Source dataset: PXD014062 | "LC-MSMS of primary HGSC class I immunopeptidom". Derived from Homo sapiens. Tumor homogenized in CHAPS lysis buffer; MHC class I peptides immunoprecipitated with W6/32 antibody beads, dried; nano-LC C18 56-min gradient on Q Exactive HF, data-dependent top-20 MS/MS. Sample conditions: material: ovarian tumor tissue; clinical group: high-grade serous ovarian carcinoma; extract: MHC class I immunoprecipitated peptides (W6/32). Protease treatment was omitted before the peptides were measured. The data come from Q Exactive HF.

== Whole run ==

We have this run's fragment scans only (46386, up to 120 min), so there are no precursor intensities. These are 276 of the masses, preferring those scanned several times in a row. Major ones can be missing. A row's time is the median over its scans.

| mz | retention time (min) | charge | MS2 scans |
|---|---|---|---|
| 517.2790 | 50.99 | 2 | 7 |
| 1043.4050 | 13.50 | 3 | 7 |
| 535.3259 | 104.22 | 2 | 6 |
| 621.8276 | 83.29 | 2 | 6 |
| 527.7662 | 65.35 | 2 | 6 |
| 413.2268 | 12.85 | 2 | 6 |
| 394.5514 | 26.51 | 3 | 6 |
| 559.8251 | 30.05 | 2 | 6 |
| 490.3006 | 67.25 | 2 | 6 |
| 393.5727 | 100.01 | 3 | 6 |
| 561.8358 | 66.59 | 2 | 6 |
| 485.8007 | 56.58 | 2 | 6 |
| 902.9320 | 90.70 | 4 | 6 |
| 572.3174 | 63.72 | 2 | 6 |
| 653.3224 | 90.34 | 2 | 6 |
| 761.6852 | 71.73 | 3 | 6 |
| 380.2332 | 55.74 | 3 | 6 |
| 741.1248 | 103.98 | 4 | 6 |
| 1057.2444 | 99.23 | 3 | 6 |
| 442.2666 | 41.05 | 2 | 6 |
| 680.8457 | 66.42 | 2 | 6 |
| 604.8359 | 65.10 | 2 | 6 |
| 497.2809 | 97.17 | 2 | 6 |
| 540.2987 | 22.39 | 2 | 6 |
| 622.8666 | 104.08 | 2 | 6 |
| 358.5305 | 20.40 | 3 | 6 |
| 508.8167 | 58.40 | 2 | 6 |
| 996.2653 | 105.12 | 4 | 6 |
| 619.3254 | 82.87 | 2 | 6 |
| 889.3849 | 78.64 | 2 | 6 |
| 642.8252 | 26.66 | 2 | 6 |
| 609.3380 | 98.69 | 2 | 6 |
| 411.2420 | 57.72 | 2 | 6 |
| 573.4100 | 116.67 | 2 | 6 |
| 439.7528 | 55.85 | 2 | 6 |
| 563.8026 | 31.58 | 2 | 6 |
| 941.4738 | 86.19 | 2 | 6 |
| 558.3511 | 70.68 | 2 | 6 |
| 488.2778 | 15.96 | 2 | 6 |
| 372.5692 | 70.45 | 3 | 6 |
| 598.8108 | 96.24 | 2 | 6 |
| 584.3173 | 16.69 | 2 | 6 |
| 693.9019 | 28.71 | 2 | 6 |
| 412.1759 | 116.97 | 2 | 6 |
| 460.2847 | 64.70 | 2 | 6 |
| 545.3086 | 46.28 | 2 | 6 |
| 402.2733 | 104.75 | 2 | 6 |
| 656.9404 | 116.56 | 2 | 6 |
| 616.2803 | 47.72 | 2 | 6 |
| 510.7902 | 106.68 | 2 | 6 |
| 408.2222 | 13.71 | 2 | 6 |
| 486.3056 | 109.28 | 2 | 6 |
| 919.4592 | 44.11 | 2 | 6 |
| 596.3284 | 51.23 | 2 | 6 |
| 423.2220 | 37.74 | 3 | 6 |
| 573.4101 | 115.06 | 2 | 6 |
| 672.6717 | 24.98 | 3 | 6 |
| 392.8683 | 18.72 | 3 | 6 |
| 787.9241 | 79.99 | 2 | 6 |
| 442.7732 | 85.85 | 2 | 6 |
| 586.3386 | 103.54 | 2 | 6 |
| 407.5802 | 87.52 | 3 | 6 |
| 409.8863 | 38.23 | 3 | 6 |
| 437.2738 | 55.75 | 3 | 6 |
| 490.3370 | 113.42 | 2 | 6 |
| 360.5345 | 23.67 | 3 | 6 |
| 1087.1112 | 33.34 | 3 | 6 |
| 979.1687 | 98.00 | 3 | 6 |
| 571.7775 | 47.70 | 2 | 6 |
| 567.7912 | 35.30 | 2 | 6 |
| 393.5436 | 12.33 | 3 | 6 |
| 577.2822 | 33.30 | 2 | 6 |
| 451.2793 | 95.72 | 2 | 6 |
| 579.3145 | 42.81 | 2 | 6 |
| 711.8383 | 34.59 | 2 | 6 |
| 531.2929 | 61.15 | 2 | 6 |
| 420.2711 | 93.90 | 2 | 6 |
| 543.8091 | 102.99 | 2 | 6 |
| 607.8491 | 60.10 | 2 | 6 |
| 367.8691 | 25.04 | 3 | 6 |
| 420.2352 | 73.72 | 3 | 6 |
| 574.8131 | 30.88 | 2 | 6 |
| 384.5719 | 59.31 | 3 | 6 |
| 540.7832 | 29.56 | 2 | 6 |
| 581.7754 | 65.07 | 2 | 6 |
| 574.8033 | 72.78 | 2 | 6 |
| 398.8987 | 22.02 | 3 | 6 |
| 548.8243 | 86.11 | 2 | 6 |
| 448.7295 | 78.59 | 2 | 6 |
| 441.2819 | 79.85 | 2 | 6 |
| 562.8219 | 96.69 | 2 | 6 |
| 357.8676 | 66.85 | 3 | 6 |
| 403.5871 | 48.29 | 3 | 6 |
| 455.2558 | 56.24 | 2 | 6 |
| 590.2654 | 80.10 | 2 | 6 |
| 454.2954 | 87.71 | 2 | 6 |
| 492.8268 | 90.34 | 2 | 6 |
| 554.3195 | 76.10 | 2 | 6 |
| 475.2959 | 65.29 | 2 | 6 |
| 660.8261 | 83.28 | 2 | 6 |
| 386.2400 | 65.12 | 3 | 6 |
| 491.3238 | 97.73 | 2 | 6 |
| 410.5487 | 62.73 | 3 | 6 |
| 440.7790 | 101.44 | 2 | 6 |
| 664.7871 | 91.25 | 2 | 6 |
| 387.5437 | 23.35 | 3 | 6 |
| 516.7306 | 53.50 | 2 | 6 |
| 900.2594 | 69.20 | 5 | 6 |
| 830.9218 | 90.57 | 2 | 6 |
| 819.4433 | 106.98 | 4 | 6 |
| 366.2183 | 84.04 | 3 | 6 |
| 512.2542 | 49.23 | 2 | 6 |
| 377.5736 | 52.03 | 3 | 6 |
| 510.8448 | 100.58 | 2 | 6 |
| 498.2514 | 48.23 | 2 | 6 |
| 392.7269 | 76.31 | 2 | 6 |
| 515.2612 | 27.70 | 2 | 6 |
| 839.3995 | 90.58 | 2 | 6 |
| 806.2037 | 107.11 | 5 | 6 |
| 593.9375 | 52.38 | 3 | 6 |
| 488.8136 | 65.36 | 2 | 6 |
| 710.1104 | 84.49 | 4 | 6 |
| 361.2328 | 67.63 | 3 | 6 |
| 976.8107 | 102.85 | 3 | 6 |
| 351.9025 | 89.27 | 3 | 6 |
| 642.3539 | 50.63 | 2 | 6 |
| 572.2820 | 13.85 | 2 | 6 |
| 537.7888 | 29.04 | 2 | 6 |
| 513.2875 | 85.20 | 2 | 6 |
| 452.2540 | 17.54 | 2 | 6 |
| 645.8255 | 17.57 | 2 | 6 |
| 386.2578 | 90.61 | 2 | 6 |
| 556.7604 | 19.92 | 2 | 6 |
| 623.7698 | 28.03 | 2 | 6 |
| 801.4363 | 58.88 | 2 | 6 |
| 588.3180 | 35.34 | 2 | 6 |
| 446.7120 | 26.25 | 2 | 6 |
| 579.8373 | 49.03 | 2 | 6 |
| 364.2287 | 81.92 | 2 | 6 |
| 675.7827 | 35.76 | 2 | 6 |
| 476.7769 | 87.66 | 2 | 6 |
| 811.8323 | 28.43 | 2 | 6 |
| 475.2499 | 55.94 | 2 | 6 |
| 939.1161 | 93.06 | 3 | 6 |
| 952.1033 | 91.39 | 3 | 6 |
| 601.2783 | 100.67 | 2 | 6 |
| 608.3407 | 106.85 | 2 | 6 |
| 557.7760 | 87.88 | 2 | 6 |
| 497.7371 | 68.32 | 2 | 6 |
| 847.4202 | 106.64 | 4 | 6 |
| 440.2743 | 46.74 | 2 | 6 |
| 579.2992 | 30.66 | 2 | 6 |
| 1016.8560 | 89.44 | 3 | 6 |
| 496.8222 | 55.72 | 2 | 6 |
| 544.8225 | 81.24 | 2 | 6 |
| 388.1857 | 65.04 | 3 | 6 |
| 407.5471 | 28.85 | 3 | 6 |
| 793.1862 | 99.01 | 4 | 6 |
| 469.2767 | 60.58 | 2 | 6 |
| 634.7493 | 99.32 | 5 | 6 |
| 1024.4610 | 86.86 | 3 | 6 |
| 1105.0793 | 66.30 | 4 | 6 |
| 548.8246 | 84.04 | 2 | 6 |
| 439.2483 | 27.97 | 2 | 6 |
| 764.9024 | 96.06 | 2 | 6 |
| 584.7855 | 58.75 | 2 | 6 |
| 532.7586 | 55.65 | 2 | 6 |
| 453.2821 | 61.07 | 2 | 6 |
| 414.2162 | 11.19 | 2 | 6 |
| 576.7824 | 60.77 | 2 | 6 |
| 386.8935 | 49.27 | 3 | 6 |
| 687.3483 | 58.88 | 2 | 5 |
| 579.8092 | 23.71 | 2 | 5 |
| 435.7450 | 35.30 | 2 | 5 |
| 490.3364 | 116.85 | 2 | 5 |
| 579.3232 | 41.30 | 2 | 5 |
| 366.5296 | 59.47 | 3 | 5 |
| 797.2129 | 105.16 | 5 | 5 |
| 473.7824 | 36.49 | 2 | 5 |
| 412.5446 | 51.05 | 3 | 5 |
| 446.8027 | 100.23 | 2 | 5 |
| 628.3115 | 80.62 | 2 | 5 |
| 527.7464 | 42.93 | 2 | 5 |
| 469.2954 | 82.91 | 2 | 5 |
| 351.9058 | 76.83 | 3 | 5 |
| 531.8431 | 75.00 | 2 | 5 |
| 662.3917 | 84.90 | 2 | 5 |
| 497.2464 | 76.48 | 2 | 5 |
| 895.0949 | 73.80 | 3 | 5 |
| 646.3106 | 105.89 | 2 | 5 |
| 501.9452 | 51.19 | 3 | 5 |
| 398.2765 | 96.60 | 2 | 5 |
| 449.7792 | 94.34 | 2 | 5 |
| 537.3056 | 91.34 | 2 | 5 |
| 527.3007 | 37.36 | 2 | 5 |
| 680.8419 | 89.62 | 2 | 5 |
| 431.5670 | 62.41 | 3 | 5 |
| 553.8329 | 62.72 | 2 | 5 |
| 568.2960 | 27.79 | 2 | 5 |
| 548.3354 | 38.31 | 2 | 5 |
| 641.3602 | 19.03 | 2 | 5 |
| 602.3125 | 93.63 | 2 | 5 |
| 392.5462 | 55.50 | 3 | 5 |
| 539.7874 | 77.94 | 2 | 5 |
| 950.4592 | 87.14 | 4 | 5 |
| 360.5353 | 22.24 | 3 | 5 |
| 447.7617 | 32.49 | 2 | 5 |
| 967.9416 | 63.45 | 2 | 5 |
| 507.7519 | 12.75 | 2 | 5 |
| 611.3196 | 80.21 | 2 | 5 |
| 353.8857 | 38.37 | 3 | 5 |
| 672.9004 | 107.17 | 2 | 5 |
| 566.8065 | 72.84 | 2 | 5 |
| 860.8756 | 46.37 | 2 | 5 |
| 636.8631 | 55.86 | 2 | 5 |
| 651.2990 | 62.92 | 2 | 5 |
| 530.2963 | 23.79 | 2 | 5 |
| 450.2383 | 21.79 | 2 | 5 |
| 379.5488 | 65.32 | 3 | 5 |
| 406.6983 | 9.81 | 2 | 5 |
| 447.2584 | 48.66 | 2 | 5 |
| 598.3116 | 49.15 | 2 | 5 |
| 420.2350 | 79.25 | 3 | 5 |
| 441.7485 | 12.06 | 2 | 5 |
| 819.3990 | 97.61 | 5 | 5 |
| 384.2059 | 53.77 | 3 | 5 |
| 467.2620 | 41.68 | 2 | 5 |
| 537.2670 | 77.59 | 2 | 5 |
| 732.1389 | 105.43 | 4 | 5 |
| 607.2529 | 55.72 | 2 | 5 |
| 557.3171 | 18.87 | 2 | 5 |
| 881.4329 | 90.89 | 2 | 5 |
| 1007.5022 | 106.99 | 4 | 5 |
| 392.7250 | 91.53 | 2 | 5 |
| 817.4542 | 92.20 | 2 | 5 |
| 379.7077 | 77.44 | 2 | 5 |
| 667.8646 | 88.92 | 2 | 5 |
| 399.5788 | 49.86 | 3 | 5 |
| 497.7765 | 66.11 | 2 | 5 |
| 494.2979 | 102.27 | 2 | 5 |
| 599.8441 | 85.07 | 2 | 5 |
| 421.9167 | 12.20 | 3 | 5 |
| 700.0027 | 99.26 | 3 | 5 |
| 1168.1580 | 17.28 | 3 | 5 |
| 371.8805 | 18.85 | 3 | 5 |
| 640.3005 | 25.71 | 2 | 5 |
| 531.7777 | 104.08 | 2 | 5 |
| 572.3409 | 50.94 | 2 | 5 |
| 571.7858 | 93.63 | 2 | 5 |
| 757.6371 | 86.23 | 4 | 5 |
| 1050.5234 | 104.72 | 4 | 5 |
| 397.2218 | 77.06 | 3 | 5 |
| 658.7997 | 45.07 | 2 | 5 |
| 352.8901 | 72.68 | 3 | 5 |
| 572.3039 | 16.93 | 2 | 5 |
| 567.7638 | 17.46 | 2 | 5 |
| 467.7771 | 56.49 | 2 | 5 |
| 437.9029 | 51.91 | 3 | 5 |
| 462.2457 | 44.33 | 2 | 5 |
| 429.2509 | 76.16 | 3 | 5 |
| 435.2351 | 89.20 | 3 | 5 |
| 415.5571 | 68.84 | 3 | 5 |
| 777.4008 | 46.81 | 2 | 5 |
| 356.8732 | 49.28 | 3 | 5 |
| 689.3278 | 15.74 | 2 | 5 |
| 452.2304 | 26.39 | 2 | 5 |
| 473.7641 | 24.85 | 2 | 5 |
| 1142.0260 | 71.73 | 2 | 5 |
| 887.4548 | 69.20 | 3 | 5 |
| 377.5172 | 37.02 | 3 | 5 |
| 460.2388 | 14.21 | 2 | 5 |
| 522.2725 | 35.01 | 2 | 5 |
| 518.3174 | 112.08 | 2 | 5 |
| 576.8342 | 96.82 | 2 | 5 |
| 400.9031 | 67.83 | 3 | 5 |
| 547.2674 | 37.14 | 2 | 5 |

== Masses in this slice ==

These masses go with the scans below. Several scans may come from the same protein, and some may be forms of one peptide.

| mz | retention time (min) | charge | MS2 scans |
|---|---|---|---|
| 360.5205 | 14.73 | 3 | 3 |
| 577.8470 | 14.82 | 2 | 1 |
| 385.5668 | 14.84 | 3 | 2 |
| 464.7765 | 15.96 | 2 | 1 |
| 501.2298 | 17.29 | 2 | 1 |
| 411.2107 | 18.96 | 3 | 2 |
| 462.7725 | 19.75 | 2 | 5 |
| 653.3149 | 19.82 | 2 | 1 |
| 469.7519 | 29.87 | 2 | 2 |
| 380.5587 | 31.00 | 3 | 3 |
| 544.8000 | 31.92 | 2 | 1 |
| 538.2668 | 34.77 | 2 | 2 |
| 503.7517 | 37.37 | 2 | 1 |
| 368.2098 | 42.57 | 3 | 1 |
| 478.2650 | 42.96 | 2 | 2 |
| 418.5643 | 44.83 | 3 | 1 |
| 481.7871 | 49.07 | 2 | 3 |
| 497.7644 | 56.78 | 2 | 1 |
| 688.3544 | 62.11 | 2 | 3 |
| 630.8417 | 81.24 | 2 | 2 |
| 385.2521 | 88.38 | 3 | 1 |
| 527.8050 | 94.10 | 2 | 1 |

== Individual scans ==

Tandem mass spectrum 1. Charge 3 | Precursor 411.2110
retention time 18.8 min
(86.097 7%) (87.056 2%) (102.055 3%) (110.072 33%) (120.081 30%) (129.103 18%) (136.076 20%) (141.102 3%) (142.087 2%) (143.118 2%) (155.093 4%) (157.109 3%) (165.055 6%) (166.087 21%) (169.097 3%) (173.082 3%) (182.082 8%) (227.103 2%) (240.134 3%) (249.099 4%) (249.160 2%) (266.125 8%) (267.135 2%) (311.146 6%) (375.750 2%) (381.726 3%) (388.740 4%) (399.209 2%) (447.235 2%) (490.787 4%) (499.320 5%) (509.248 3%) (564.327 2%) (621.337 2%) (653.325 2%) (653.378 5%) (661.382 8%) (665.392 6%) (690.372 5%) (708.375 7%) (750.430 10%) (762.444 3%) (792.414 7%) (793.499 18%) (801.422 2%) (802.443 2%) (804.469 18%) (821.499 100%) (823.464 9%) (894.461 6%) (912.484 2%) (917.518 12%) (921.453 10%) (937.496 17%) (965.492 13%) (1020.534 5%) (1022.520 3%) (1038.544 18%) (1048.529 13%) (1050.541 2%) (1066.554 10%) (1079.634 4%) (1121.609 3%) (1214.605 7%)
Ions assigned: 166.087 y1 +F, 267.135 y2 +T, 266.125 b2 +HQ, 509.248 b4 +KD, 894.461 b7 +TRQ, 965.492 b8 +A, 249.099 b2-NH3, 1048.529 b9-H2O, 937.496 a8, 110.072 imm. H, 120.081 imm. F
Candidates, best first: {"HQKDTRQATF": "very strong"}
Source protein: UAP56-interacting factor (FYTTD1, Q96QD9)

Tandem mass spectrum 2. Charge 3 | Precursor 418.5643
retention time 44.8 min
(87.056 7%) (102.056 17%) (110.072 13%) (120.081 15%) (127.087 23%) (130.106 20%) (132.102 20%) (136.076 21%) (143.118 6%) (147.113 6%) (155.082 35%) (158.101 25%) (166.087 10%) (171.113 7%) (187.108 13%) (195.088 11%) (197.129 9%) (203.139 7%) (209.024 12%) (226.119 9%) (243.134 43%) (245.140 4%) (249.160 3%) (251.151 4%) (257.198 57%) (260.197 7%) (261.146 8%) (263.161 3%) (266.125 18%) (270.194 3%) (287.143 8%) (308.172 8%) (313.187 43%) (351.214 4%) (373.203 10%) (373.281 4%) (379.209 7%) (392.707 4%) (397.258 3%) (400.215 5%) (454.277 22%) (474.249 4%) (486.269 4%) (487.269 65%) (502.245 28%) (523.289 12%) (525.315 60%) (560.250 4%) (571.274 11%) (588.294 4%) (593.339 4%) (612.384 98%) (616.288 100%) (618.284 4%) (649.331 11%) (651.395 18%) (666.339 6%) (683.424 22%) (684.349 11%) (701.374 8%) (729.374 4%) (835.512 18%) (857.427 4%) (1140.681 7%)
Ions assigned: 147.113 y1 +K, 260.197 y2 +L, 397.258 y3 +H, 454.277 y4 +G, 525.315 y5 +A, 263.161 y5 2+, 270.194 b2 +RL, 373.203 b3 +C, 502.245 b4 +E, 616.288 b5 +N, 729.374 b6 +I, 857.427 b8 +AG, 127.087 b2-NH3 2+, 474.249 a4, 588.294 a5, 701.374 a6, 266.125 internal AGH, 308.172 internal GHL, 379.209 internal IAGH, 87.056 imm. N, 102.056 imm. E, 110.072 imm. H
Candidates, best first: {"RLCENIAGHLK": "very strong"}
Source protein: Catalase (CAT, P04040)

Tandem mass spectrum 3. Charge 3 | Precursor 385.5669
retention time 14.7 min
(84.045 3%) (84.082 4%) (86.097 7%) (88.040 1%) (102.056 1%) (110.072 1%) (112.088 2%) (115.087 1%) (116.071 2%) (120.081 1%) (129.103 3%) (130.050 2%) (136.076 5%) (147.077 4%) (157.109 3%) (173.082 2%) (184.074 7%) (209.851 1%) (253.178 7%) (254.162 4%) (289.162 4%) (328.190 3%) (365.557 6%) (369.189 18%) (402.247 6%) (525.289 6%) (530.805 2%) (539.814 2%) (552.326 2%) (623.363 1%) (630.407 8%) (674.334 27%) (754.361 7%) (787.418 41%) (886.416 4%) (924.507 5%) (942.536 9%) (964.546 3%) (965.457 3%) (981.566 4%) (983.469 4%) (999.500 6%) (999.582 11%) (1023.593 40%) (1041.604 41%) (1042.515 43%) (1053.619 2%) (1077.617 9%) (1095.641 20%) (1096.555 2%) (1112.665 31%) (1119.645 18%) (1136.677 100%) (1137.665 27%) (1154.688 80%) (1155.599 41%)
Ions assigned: 630.407 y5, 254.162 b2 +RP, 525.289 b4 +RD, 1023.593 b8, 981.566 y8-NH3, 1154.688 precursor, 86.097 imm. L/I, 88.040 imm. D, 112.088 imm. R-NH3
Candidates, best first: {"RPRDRSRVI": "strong"}
Source protein: STING ER exit protein (STEEP1, Q9H5V9)
Likely co-fragmented peptide: RPDNRDNRL/3 at m/z 385.87, with 369.189 b3, 402.247 y3, 754.361 b6, 787.418 y6, 999.500 y8

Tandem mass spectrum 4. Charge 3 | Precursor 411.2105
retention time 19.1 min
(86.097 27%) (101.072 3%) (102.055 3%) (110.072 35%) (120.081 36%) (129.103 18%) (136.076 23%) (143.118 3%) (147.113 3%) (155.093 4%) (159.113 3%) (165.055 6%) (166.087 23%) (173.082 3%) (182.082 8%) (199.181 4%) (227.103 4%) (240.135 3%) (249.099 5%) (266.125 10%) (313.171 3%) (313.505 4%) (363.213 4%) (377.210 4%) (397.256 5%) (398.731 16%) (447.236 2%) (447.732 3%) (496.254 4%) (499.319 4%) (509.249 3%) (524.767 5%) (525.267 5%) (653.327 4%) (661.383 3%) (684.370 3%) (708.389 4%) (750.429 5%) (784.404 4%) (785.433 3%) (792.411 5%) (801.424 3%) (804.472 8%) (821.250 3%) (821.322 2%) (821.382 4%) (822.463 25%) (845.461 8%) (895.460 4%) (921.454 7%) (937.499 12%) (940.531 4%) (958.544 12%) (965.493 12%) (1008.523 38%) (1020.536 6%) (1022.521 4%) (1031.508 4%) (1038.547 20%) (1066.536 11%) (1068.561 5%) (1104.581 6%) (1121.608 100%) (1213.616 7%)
The same precursor as scan 1 and at about the same time. The peaks in common include that scan's b2, b4, b8 and y1.
Ions assigned: 166.087 y1 +F, 266.125 b2 +HQ, 509.249 b4 +KD, 447.732 b7 2+ +TRQ, 965.493 b8 +A, 1066.536 b9 +T, 821.382 y7-NH3, 249.099 b2-NH3, 524.767 b9-H2O 2+, 937.499 a8, 1038.547 a9, 101.072 imm. Q, 110.072 imm. H, 120.081 imm. F, 525.267 b9-H2O 2+ iso1
Candidates, best first: {"HQKDTRQATF": "very strong"}
Source protein: UAP56-interacting factor (FYTTD1, Q96QD9)

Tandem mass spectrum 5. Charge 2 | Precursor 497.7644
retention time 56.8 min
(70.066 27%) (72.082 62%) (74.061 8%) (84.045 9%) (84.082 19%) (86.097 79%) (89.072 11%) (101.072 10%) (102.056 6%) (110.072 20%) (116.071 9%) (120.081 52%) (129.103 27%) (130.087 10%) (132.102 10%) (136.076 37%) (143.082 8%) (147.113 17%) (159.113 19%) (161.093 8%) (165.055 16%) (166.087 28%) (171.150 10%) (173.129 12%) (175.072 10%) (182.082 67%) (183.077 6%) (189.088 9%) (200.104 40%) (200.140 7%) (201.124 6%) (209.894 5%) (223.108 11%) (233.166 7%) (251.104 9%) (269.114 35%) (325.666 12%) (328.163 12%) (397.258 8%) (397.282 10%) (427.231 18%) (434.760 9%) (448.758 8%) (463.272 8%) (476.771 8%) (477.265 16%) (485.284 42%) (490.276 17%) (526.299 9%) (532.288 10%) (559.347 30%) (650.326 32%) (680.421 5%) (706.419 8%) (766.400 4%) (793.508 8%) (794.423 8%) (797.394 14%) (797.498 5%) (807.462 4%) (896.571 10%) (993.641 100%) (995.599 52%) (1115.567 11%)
Ions assigned: 182.082 y1 +Y, 269.114 y2 +S, 200.104 b2 +AQ, 328.163 b3 +Q, 427.231 b4 +V, 526.299 b5 +V, 251.104 y2-H2O, 183.077 b2-NH3, 72.082 imm. V, 84.045 imm. Q-NH3, 86.097 imm. L/I, 101.072 imm. Q, 136.076 imm. Y
Candidates, best first: {"AQQVVLSSY": "very strong"}
Source protein: Methylosome protein WDR77 (WDR77, Q9BQA1)

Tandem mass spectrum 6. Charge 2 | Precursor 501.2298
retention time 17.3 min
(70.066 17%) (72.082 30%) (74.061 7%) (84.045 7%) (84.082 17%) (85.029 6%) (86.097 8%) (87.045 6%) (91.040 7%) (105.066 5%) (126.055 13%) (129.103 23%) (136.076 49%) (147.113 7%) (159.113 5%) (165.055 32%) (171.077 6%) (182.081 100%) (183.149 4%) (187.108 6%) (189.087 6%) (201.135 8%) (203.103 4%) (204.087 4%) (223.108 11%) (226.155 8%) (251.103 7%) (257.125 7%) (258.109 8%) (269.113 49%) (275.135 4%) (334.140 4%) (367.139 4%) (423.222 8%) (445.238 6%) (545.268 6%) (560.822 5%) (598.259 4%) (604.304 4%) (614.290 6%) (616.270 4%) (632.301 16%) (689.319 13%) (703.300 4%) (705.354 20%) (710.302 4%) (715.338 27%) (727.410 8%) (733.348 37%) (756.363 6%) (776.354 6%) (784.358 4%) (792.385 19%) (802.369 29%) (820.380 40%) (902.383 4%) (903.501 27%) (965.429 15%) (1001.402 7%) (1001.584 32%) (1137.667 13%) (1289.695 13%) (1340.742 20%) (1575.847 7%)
Ions assigned: 182.081 y1 +Y, 269.113 y2 +S, 902.383 y8, 187.108 b2 +VS, 545.268 b5 +RDS, 632.301 b6 +S, 733.348 b7 +T, 820.380 b8 +S, 251.103 y2-H2O, 614.290 b6-H2O, 715.338 b7-H2O, 802.369 b8-H2O, 159.113 a2, 604.304 a6, 705.354 a7, 792.385 a8, 171.077 internal ST-H2O, 189.087 internal ST, 72.082 imm. V, 74.061 imm. T, 136.076 imm. Y
Candidates, best first: {"VSRDSSTSY": "very strong"}
Source protein: Apoptotic chromatin condensation inducer in the nucleus (ACIN1, Q9UKV3)

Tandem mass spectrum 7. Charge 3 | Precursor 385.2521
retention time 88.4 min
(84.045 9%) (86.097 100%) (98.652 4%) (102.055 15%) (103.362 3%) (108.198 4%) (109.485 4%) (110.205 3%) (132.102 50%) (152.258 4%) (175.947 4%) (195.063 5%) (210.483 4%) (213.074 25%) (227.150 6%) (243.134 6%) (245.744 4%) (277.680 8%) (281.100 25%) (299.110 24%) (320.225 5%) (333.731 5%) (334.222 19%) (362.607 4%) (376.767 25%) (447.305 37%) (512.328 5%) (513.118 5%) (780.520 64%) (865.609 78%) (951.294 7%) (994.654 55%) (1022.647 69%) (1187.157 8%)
Ions assigned: 132.102 y1 +L, 277.680 b4 2+, 334.222 b5 2+ +I, 780.520 b6 +L, 447.305 b7 2+ +I, 1022.647 b8 +E, 243.134 y2-H2O, 994.654 a8, 84.045 imm. E-H2O, 86.097 imm. L/I, 102.055 imm. E
Candidates, best first: {"RIRQILIEL": "very strong"}
Source protein: Integrator complex subunit 8 (INTS8, Q75QN2)

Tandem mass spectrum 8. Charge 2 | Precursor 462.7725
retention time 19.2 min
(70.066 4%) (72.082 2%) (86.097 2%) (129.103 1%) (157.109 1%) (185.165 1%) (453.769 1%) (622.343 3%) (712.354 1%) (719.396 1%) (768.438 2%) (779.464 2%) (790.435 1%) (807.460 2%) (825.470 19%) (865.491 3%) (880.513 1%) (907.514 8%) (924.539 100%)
Ions assigned: 768.438 y8, 807.460 b8, 622.343 b6-NH3, 719.396 b7-NH3, 790.435 b8-NH3, 779.464 a8, 453.769 precursor-H2O 2+, 924.539 precursor, 70.066 imm. P, 72.082 imm. V
Candidates, best first: {"RPRTAGPAV": "strong"}
Source protein: Mediator of RNA polymerase II transcription subunit 16 (MED16, Q9Y2X0)

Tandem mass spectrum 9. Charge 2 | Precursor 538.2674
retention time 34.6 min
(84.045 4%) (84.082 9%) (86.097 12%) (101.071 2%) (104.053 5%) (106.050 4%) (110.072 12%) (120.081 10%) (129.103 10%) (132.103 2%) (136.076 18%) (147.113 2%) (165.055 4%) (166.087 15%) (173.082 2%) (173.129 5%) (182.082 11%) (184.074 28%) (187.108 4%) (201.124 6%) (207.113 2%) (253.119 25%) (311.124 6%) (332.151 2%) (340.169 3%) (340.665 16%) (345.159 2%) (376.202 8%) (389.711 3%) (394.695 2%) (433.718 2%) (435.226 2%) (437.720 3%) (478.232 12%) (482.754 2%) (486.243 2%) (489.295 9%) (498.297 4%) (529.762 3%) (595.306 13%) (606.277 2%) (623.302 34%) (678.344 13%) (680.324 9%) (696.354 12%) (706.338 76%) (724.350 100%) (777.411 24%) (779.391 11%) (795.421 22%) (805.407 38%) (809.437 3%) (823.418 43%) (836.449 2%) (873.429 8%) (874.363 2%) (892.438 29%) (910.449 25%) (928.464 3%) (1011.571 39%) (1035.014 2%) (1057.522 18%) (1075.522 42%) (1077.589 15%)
Ions assigned: 166.087 y1 +F, 253.119 y2 +S, 486.243 b4, 623.302 b5 +H, 724.350 b6 +T, 823.418 b7 +V, 910.449 b8 +S, 435.226 y4-H2O, 606.277 b5-NH3, 706.338 b6-H2O, 805.407 b7-H2O, 892.438 b8-H2O, 595.306 a5, 696.354 a6, 795.421 a7, 173.129 internal TV-CO, 187.108 internal VS, 201.124 internal TV, 84.045 imm. Q-NH3, 101.071 imm. Q, 110.072 imm. H, 120.081 imm. F
Candidates, best first: {"SQRNHTVSF": "very strong"}
Source protein: Protein TASOR 2 (TASOR2, Q5VWN6)

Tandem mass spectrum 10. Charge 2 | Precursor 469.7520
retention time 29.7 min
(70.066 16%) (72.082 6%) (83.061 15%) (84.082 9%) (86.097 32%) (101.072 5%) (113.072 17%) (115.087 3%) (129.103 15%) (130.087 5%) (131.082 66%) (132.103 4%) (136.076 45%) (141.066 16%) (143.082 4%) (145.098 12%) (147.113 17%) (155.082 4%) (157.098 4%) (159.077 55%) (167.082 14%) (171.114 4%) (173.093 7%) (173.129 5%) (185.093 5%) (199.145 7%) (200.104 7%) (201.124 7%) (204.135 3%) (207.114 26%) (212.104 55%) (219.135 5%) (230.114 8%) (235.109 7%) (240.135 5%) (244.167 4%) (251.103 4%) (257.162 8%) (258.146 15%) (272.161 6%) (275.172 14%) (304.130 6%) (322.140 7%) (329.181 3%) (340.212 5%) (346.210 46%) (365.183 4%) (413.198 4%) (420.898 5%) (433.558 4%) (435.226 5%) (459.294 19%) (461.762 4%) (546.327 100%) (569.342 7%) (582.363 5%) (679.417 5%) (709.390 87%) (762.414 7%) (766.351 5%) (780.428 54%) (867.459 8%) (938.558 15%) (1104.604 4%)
Ions assigned: 147.113 y1 +K, 275.172 y2 +Q, 346.210 y3 +A, 459.294 y4 +I, 546.327 y5 +S, 709.390 y6 +Y, 780.428 y7 +A, 867.459 y8 +S, 159.077 b2 +AS, 230.114 b3 +A, 129.103 y1-H2O, 130.087 y1-NH3, 257.162 y2-H2O, 258.146 y2-NH3, 329.181 y3-NH3, 762.414 y7-H2O, 141.066 b2-H2O, 212.104 b3-H2O, 131.082 a2, 173.129 internal SI-CO, 200.104 internal AQ, 201.124 internal SI, 207.114 internal AY-CO, 235.109 internal AY, 251.103 internal YS, 272.161 internal SIA, 304.130 internal SAY-H2O, 322.140 internal SAY, 435.226 internal AYSI, 84.082 imm. K-NH3, 86.097 imm. L/I, 101.072 imm. Q, 136.076 imm. Y
Candidates, best first: {"ASAYSIAQK": "very strong"}
Source protein: 3'(2'),5'-bisphosphate nucleotidase 1 (BPNT1, O95861)

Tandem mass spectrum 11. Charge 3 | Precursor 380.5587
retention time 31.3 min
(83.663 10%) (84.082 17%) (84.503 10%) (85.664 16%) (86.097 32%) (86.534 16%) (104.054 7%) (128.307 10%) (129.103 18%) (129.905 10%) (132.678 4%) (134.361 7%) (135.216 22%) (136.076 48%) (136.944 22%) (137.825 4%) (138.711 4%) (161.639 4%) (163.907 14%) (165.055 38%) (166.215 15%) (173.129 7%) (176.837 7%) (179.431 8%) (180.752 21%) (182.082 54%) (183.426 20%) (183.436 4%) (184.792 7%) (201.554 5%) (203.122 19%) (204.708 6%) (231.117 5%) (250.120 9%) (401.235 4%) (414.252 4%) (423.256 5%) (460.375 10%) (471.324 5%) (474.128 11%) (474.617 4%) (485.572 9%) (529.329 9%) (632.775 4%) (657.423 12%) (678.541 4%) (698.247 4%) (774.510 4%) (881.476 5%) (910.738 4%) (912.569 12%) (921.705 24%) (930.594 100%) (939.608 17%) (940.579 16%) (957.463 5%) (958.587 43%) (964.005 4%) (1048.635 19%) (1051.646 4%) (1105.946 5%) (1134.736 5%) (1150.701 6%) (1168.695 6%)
Ions assigned: 182.082 y1 +Y, 401.235 b3 +RIM, 529.329 b4 +K, 657.423 b5 +K, 423.256 b7 2+ +TS, 958.587 b8 +L, 414.252 b7-H2O 2+, 940.579 b8-H2O, 930.594 a8, 84.082 imm. K-NH3, 86.097 imm. L/I, 104.054 imm. M, 136.076 imm. Y
Candidates, best first: {"RIMKKTSLY": "very strong"}
Source protein: Centrin-1 (CETN1, Q12798) (or a close relative)

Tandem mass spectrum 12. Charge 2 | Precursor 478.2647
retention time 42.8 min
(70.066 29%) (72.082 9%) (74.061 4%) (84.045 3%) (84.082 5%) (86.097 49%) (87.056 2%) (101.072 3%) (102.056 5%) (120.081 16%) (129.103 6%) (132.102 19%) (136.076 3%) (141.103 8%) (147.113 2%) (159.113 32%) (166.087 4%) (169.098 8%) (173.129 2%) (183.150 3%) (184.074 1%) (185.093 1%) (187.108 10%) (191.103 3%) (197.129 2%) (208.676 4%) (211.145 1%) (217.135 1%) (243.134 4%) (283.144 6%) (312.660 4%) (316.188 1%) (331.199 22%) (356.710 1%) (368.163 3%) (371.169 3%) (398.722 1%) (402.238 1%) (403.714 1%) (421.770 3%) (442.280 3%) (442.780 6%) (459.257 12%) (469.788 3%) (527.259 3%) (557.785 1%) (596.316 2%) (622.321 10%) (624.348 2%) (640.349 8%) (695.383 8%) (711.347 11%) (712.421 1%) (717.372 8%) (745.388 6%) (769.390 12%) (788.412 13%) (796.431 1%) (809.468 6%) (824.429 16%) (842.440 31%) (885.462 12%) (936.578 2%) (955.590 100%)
Ions assigned: 132.102 y1 +L, 316.188 y3 +PS, 745.388 y7, 842.440 y8 +P, 211.145 b2 +LP, 640.349 b6, 824.429 b8 +PS, 403.714 b8-H2O 2+, 183.150 a2, 796.431 a8, 527.259 internal PARDS, 70.066 imm. P, 86.097 imm. L/I
Candidates, best first: {"LPARDSPSL": "weak"}
Likely co-fragmented peptide: SVFYGAPSK/2 at m/z 478.25, with 147.113 y1, 187.108 b2, 331.199 y3, 402.238 y4, 459.257 y5, 622.321 y6, 769.390 y7

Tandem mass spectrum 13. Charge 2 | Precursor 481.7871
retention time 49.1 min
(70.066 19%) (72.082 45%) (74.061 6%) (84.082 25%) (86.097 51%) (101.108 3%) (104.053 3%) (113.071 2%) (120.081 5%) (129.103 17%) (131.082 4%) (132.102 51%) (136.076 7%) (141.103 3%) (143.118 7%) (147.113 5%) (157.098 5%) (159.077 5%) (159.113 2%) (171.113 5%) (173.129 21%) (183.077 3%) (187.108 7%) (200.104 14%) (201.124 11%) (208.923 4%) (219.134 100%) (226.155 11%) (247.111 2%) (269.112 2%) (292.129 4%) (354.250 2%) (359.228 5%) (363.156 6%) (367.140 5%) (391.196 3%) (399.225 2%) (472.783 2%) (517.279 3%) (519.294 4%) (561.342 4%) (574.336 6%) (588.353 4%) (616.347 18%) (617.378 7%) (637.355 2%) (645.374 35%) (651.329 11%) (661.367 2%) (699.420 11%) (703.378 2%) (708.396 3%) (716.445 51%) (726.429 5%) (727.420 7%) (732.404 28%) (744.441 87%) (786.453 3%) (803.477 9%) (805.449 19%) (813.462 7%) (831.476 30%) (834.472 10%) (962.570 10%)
Ions assigned: 132.102 y1 +L, 219.134 y2 +S, 834.472 y8, 226.155 b2 +KP, 354.250 b3 +K, 574.336 b5 +GY, 645.374 b6 +A, 744.441 b7 +V, 831.476 b8 +S, 201.124 y2-H2O, 726.429 b7-H2O, 727.420 b7-NH3, 813.462 b8-H2O, 101.108 a1, 617.378 a6, 716.445 a7, 803.477 a8, 472.783 precursor-H2O 2+, 962.570 precursor, 143.118 internal AV-CO, 159.113 internal VS-CO, 171.113 internal AV, 187.108 internal VS, 292.129 internal GYA, 391.196 internal GYAV, 517.279 internal PKGYA, 616.347 internal PKGYAV, 70.066 imm. P, 72.082 imm. V, 84.082 imm. K-NH3, 86.097 imm. L/I, 136.076 imm. Y
Candidates, best first: {"KPKGYAVSL": "very strong"}
Source protein: Protein FAM43A (FAM43A, Q8N2R8)

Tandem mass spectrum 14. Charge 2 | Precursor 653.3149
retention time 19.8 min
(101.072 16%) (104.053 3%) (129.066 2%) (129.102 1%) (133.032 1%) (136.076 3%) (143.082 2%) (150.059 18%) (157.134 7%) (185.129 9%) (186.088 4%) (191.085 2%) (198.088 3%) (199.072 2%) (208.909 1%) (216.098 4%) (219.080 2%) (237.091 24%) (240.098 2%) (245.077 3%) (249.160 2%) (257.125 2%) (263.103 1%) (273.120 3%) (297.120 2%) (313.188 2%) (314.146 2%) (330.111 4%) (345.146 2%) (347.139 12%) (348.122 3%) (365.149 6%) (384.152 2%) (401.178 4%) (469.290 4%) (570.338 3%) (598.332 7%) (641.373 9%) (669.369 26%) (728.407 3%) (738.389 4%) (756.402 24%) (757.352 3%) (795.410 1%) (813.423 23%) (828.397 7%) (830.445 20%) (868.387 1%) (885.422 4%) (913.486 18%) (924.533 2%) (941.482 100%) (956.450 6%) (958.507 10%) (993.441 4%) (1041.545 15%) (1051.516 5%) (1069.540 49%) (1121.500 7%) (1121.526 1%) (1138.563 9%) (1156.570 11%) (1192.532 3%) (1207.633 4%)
Ions assigned: 150.059 y1 +M, 237.091 y2 +S, 365.149 y3 +Q, 993.441 y9, 1121.500 y10 +Q, 1192.532 y11 +A, 185.129 b2 +IA, 313.188 b3 +Q, 469.290 b4 +R, 598.332 b5 +E, 669.369 b6 +A, 756.402 b7 +S, 813.423 b8 +G, 941.482 b9 +Q, 1069.540 b10 +Q, 1156.570 b11 +S, 219.080 y2-H2O, 347.139 y3-H2O, 348.122 y3-NH3, 738.389 b7-H2O, 795.410 b8-H2O, 1138.563 b11-H2O, 157.134 a2, 570.338 a5, 641.373 a6, 728.407 a7, 913.486 a9, 1041.545 a10, 186.088 internal GQ, 198.088 internal QS-H2O, 216.098 internal QS, 257.125 internal QQ, 273.120 internal SGQ, 314.146 internal GQQ, 401.178 internal SGQQ, 101.072 imm. Q, 104.053 imm. M
Candidates, best first: {"IAQREASGQQSM": "very strong"}
Source protein: Arginine/serine-rich protein PNISR (PNISR, Q8TF01)

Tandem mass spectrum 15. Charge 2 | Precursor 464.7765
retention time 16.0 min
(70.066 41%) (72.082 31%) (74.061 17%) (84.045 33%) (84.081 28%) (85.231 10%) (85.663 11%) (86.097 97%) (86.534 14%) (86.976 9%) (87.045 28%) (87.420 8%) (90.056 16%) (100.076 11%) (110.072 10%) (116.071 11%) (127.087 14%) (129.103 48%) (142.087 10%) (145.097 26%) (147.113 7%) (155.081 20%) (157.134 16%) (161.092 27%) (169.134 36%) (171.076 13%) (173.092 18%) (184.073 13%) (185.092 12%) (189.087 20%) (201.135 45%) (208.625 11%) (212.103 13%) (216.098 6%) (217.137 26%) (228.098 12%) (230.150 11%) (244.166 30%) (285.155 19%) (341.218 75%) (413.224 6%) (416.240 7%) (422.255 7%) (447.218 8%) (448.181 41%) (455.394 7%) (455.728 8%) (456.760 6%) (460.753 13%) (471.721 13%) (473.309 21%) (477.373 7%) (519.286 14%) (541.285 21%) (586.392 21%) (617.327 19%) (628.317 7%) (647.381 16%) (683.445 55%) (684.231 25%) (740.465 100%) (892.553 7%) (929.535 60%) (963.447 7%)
Ions assigned: 147.113 y1 +K, 244.166 y2 +P, 473.309 y4 +TK, 586.392 y5 +I, 683.445 y6 +P, 740.465 y7 +G, 189.087 b2 +ST, 129.103 y1-H2O, 171.076 b2-H2O, 228.098 b3-H2O, 161.092 a2, 70.066 imm. P, 74.061 imm. T, 84.081 imm. K-NH3, 86.097 imm. L/I
Candidates, best first: {"STGPITKPK": "very strong"}
Source protein: Probable E3 ubiquitin-protein ligase HERC1 (HERC1, Q15751)

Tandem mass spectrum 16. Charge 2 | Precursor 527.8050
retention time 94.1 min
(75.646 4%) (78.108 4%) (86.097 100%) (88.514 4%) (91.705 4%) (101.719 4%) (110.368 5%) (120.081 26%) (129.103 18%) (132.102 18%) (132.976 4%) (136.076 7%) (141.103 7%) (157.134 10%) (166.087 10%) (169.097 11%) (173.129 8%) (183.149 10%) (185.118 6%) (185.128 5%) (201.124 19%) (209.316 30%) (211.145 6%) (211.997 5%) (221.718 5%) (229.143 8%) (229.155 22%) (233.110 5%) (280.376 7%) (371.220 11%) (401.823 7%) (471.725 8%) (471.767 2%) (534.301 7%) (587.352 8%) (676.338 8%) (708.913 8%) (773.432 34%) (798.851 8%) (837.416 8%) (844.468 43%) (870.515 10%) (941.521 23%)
Ions assigned: 132.102 y1 +L, 587.352 y5, 773.432 y6 +W, 844.468 y7 +A, 941.521 y8 +P, 211.145 b2 +LP, 183.149 a2, 141.103 internal PA-CO, 169.097 internal PA, 86.097 imm. L/I
Candidates, best first: {"LPAWIREGL": "strong"}
Source protein: Arginine/serine-rich protein PNISR (PNISR, Q8TF01)

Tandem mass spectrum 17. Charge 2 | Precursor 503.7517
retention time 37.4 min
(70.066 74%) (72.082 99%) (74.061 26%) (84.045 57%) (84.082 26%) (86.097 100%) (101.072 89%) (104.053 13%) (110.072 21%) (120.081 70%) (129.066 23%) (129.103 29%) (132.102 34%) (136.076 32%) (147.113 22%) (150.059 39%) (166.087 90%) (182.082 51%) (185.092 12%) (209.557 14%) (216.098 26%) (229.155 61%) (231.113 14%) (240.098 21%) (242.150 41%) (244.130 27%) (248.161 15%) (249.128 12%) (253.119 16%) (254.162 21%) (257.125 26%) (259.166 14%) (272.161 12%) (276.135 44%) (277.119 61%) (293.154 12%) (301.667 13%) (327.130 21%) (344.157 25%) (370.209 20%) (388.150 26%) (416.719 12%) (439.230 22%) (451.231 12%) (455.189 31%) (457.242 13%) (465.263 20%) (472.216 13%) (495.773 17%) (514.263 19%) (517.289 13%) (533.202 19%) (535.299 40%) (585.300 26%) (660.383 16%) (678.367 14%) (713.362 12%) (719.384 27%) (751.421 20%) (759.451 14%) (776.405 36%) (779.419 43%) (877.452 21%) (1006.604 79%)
Ions assigned: 166.087 y1 +F, 242.150 b2 +LQ, 370.209 b3 +Q, 457.242 b4 +S, 514.263 b5 +G, 585.300 b6 +A, 713.362 b7 +Q, 276.135 y2-H2O, 277.119 y2-NH3, 439.230 b4-H2O, 216.098 internal SGA, 257.125 internal GAQ, 344.157 internal QQS, 84.045 imm. Q-NH3, 86.097 imm. L/I, 101.072 imm. Q, 120.081 imm. F
Candidates, best first: {"LQQSGAQQF": "very strong"}
Source protein: UAP56-interacting factor (FYTTD1, Q96QD9)

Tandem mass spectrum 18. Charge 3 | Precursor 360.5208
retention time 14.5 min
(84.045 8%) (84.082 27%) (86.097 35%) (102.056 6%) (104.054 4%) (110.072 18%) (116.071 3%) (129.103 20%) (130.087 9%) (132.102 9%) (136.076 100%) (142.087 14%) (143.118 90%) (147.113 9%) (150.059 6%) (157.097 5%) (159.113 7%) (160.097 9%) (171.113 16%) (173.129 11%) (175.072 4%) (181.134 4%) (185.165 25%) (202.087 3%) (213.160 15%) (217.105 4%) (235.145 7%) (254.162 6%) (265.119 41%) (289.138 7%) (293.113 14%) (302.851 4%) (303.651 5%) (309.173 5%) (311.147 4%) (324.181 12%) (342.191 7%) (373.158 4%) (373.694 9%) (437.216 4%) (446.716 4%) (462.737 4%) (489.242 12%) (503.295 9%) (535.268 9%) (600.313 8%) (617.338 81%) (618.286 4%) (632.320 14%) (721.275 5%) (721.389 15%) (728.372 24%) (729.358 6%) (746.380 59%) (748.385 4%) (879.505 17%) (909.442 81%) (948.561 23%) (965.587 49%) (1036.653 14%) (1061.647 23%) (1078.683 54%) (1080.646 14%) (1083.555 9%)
Ions assigned: 147.113 y1 +K, 503.295 y4 +ARE, 617.338 y5 +N, 309.173 y5 2+, 746.380 y6 +E, 373.694 y6 2+, 909.442 y7 +Y, 171.113 b2 +AV, 129.103 y1-H2O, 130.087 y1-NH3, 600.313 y5-NH3, 728.372 y6-H2O, 729.358 y6-NH3, 446.716 y7-NH3 2+, 143.118 a2, 265.119 internal YE-CO, 293.113 internal YE, 342.191 internal NAR, 84.045 imm. E-H2O, 84.082 imm. K-NH3, 102.056 imm. E, 136.076 imm. Y
Candidates, best first: {"AVYENAREK": "very strong"}
Source protein: Integrator complex subunit 8 (INTS8, Q75QN2)

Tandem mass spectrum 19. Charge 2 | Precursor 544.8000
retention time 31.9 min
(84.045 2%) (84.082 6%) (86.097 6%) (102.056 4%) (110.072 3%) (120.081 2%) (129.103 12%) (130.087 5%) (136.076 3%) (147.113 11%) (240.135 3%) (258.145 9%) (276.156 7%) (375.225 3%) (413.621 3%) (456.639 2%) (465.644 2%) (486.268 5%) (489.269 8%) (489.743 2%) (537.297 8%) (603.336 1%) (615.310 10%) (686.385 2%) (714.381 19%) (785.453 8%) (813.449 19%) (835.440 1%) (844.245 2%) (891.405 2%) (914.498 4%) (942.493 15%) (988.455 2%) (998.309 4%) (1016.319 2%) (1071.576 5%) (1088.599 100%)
Ions assigned: 147.113 y1 +K, 276.156 y2 +E, 375.225 y3 +V, 603.336 y5 +EV, 486.268 b4, 615.310 b5 +E, 714.381 b6 +V, 813.449 b7 +V, 942.493 b8 +E, 129.103 y1-H2O, 130.087 y1-NH3, 258.145 y2-H2O, 686.385 a6, 785.453 a7, 914.498 a8, 1088.599 precursor, 84.045 imm. E-H2O, 84.082 imm. K-NH3, 86.097 imm. L/I, 102.056 imm. E
Candidates, best first: {"RTIDEVVEK": "very strong"}
Source protein: Presequence protease, mitochondrial (PITRM1, Q5JRX3)

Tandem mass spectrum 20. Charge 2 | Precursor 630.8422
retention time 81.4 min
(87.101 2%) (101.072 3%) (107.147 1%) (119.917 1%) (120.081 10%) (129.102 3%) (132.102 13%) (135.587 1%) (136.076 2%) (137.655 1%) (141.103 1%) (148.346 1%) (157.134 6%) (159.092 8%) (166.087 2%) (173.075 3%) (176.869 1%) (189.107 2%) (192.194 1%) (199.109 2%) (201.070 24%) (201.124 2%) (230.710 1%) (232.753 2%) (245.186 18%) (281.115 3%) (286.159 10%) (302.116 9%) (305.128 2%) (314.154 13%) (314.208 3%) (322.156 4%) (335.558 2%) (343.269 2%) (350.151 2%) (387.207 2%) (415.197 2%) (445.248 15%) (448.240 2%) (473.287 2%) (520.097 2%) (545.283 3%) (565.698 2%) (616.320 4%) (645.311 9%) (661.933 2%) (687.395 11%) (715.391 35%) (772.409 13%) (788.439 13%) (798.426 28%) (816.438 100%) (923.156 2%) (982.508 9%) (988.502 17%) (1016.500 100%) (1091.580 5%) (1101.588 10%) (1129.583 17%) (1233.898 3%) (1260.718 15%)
Ions assigned: 132.102 y1 +L, 245.186 y2 +I, 445.248 y4 +PC, 545.283 b4, 616.320 b5 +A, 715.391 b6 +V, 816.438 b7 +T, 1016.500 b9 +PC, 1129.583 b10 +I, 798.426 b7-H2O, 448.240 b8-H2O 2+, 687.395 a6, 788.439 a7, 988.502 a9, 1101.588 a10, 173.075 internal PC-CO, 199.109 internal TP, 201.070 internal PC, 201.124 internal VT, 302.116 internal TPC, 314.154 internal PCI, 101.072 imm. Q, 136.076 imm. Y
Candidates, best first: {"RPYQAVTPCIL": "very strong"}
Source protein: Protein TASOR 2 (TASOR2, Q5VWN6)

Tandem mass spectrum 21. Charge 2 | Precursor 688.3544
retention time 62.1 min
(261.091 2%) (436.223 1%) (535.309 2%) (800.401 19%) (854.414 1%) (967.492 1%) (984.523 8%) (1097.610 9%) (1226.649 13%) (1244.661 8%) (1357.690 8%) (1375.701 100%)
Ions assigned: 800.401 b7, 436.223 b8 2+ +A, 984.523 b9 +L, 1097.610 b10 +I, 1226.649 b11 +E, 261.091 y2-H2O, 854.414 b8-NH3, 967.492 b9-NH3, 1375.701 precursor
Candidates, best first: {"RPRSSTDALIEM": "strong"}
Source protein: Probable E3 ubiquitin-protein ligase HERC1 (HERC1, Q15751)

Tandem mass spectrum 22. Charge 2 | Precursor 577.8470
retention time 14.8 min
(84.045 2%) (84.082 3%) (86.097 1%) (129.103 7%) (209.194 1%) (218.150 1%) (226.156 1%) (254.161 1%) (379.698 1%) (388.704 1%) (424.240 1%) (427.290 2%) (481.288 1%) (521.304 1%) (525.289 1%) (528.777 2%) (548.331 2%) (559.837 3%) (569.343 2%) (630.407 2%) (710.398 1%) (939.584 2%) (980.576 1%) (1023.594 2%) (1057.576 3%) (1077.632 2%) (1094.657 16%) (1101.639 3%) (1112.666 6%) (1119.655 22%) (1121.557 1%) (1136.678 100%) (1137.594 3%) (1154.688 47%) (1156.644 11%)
Same neutral mass as scan 3, in a different charge state and at about the same time. The peaks in common include scan 3's b2, b4, b8 and y5.
Ions assigned: 630.407 y5, 254.161 b2 +RP, 525.289 b4 +RD, 1023.594 b8, 980.576 y8-H2O, 569.343 precursor-NH3 2+, 1154.688 precursor, 86.097 imm. L/I
Candidates, best first: {"RPRDRSRVI": "strong"}
Source protein: STING ER exit protein (STEEP1, Q9H5V9)

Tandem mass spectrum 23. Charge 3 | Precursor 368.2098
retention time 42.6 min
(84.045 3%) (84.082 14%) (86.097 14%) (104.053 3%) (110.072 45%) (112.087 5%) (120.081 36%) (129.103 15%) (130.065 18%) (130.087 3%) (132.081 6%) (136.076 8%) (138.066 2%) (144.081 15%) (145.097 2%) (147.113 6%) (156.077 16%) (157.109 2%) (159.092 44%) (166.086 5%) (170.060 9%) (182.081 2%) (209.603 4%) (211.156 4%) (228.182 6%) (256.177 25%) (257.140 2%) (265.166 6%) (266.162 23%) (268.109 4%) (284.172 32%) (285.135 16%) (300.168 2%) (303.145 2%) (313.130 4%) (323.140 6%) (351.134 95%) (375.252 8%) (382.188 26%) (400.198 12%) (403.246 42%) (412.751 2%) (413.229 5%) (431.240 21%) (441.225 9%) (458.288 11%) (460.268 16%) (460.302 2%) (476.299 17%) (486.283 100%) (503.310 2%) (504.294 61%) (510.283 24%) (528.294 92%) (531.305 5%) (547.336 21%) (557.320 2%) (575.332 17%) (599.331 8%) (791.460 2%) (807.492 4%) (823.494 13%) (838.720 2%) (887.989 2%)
Ions assigned: 147.113 y1 +K, 284.172 y2 +H, 431.240 y3 +F, 528.294 y4 +P, 599.331 y5 +A, 300.168 y5 2+, 256.177 b2 +RV, 403.246 b3 +F, 504.294 b4 +T, 575.332 b5 +A, 129.103 y1-H2O, 130.087 y1-NH3, 266.162 y2-H2O, 413.229 y3-H2O, 510.283 y4-H2O, 486.283 b4-H2O, 557.320 b5-H2O, 228.182 a2, 375.252 a3, 476.299 a4, 547.336 a5, 257.140 internal FH-CO, 285.135 internal FH, 382.188 internal PFH, 84.082 imm. K-NH3, 110.072 imm. H, 112.087 imm. R-NH3, 120.081 imm. F
Candidates, best first: {"RVFTAPFHK": "very strong"}
Source protein: Solute carrier family 53 member 1 (XPR1, Q9UBH6)

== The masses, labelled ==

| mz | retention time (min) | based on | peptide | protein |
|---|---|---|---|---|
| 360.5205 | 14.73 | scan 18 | AVYENAREK | INTS8 |
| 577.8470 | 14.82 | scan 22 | RPRDRSRVI | STEEP1 |
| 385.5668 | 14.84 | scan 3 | RPRDRSRVI | STEEP1 |
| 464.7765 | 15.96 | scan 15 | STGPITKPK | HERC1 |
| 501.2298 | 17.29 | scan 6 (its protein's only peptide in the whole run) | VSRDSSTSY | ACIN1 (rests on one peptide) |
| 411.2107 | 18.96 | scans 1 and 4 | HQKDTRQATF | FYTTD1 |
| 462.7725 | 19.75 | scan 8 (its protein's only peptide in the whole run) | RPRTAGPAV | MED16 (rests on one peptide) |
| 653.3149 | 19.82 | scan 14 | IAQREASGQQSM | PNISR |
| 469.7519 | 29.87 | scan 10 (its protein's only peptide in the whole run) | ASAYSIAQK | BPNT1 (rests on one peptide) |
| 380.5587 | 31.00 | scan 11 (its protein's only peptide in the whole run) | RIMKKTSLY | CETN1 (or a close relative) (rests on one peptide) |
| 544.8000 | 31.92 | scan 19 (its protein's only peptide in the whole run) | RTIDEVVEK | PITRM1 (rests on one peptide) |
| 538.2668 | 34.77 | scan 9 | SQRNHTVSF | TASOR2 |
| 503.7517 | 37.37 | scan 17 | LQQSGAQQF | FYTTD1 |
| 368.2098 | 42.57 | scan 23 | RVFTAPFHK | XPR1 |
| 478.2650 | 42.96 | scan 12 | LPARDSPSL (only a guess) | - |
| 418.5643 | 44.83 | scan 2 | RLCENIAGHLK | CAT |
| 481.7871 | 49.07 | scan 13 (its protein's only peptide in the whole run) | KPKGYAVSL | FAM43A (rests on one peptide) |
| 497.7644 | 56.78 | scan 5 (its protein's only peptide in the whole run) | AQQVVLSSY | WDR77 (rests on one peptide) |
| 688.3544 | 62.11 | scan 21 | RPRSSTDALIEM | HERC1 |
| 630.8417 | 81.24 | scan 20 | RPYQAVTPCIL | TASOR2 |
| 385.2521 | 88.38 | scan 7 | RIRQILIEL | INTS8 |
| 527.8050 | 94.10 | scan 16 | LPAWIREGL | PNISR |

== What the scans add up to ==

- Scans 1, 4 and 17: 2 peptides of UAP56-interacting factor (FYTTD1, Q96QD9). These scans cover residues 58-66 and 182-191 of its 318 residues.
- Scans 7 and 18: 2 peptides of Integrator complex subunit 8 (INTS8, Q75QN2). These scans cover residues 269-277 and 524-532 of its 995 residues.
- Scans 9 and 20: 2 peptides of Protein TASOR 2 (TASOR2, Q5VWN6). These scans cover residues 1415-1425 and 2082-2090 of its 2430 residues.
- Scans 14 and 16: 2 peptides of Arginine/serine-rich protein PNISR (PNISR, Q8TF01). These scans cover residues 42-53 and 232-240 of its 805 residues.
- Scans 15 and 21: 2 peptides of Probable E3 ubiquitin-protein ligase HERC1 (HERC1, Q15751). These scans cover residues 149-160 and 702-710 of its 4861 residues.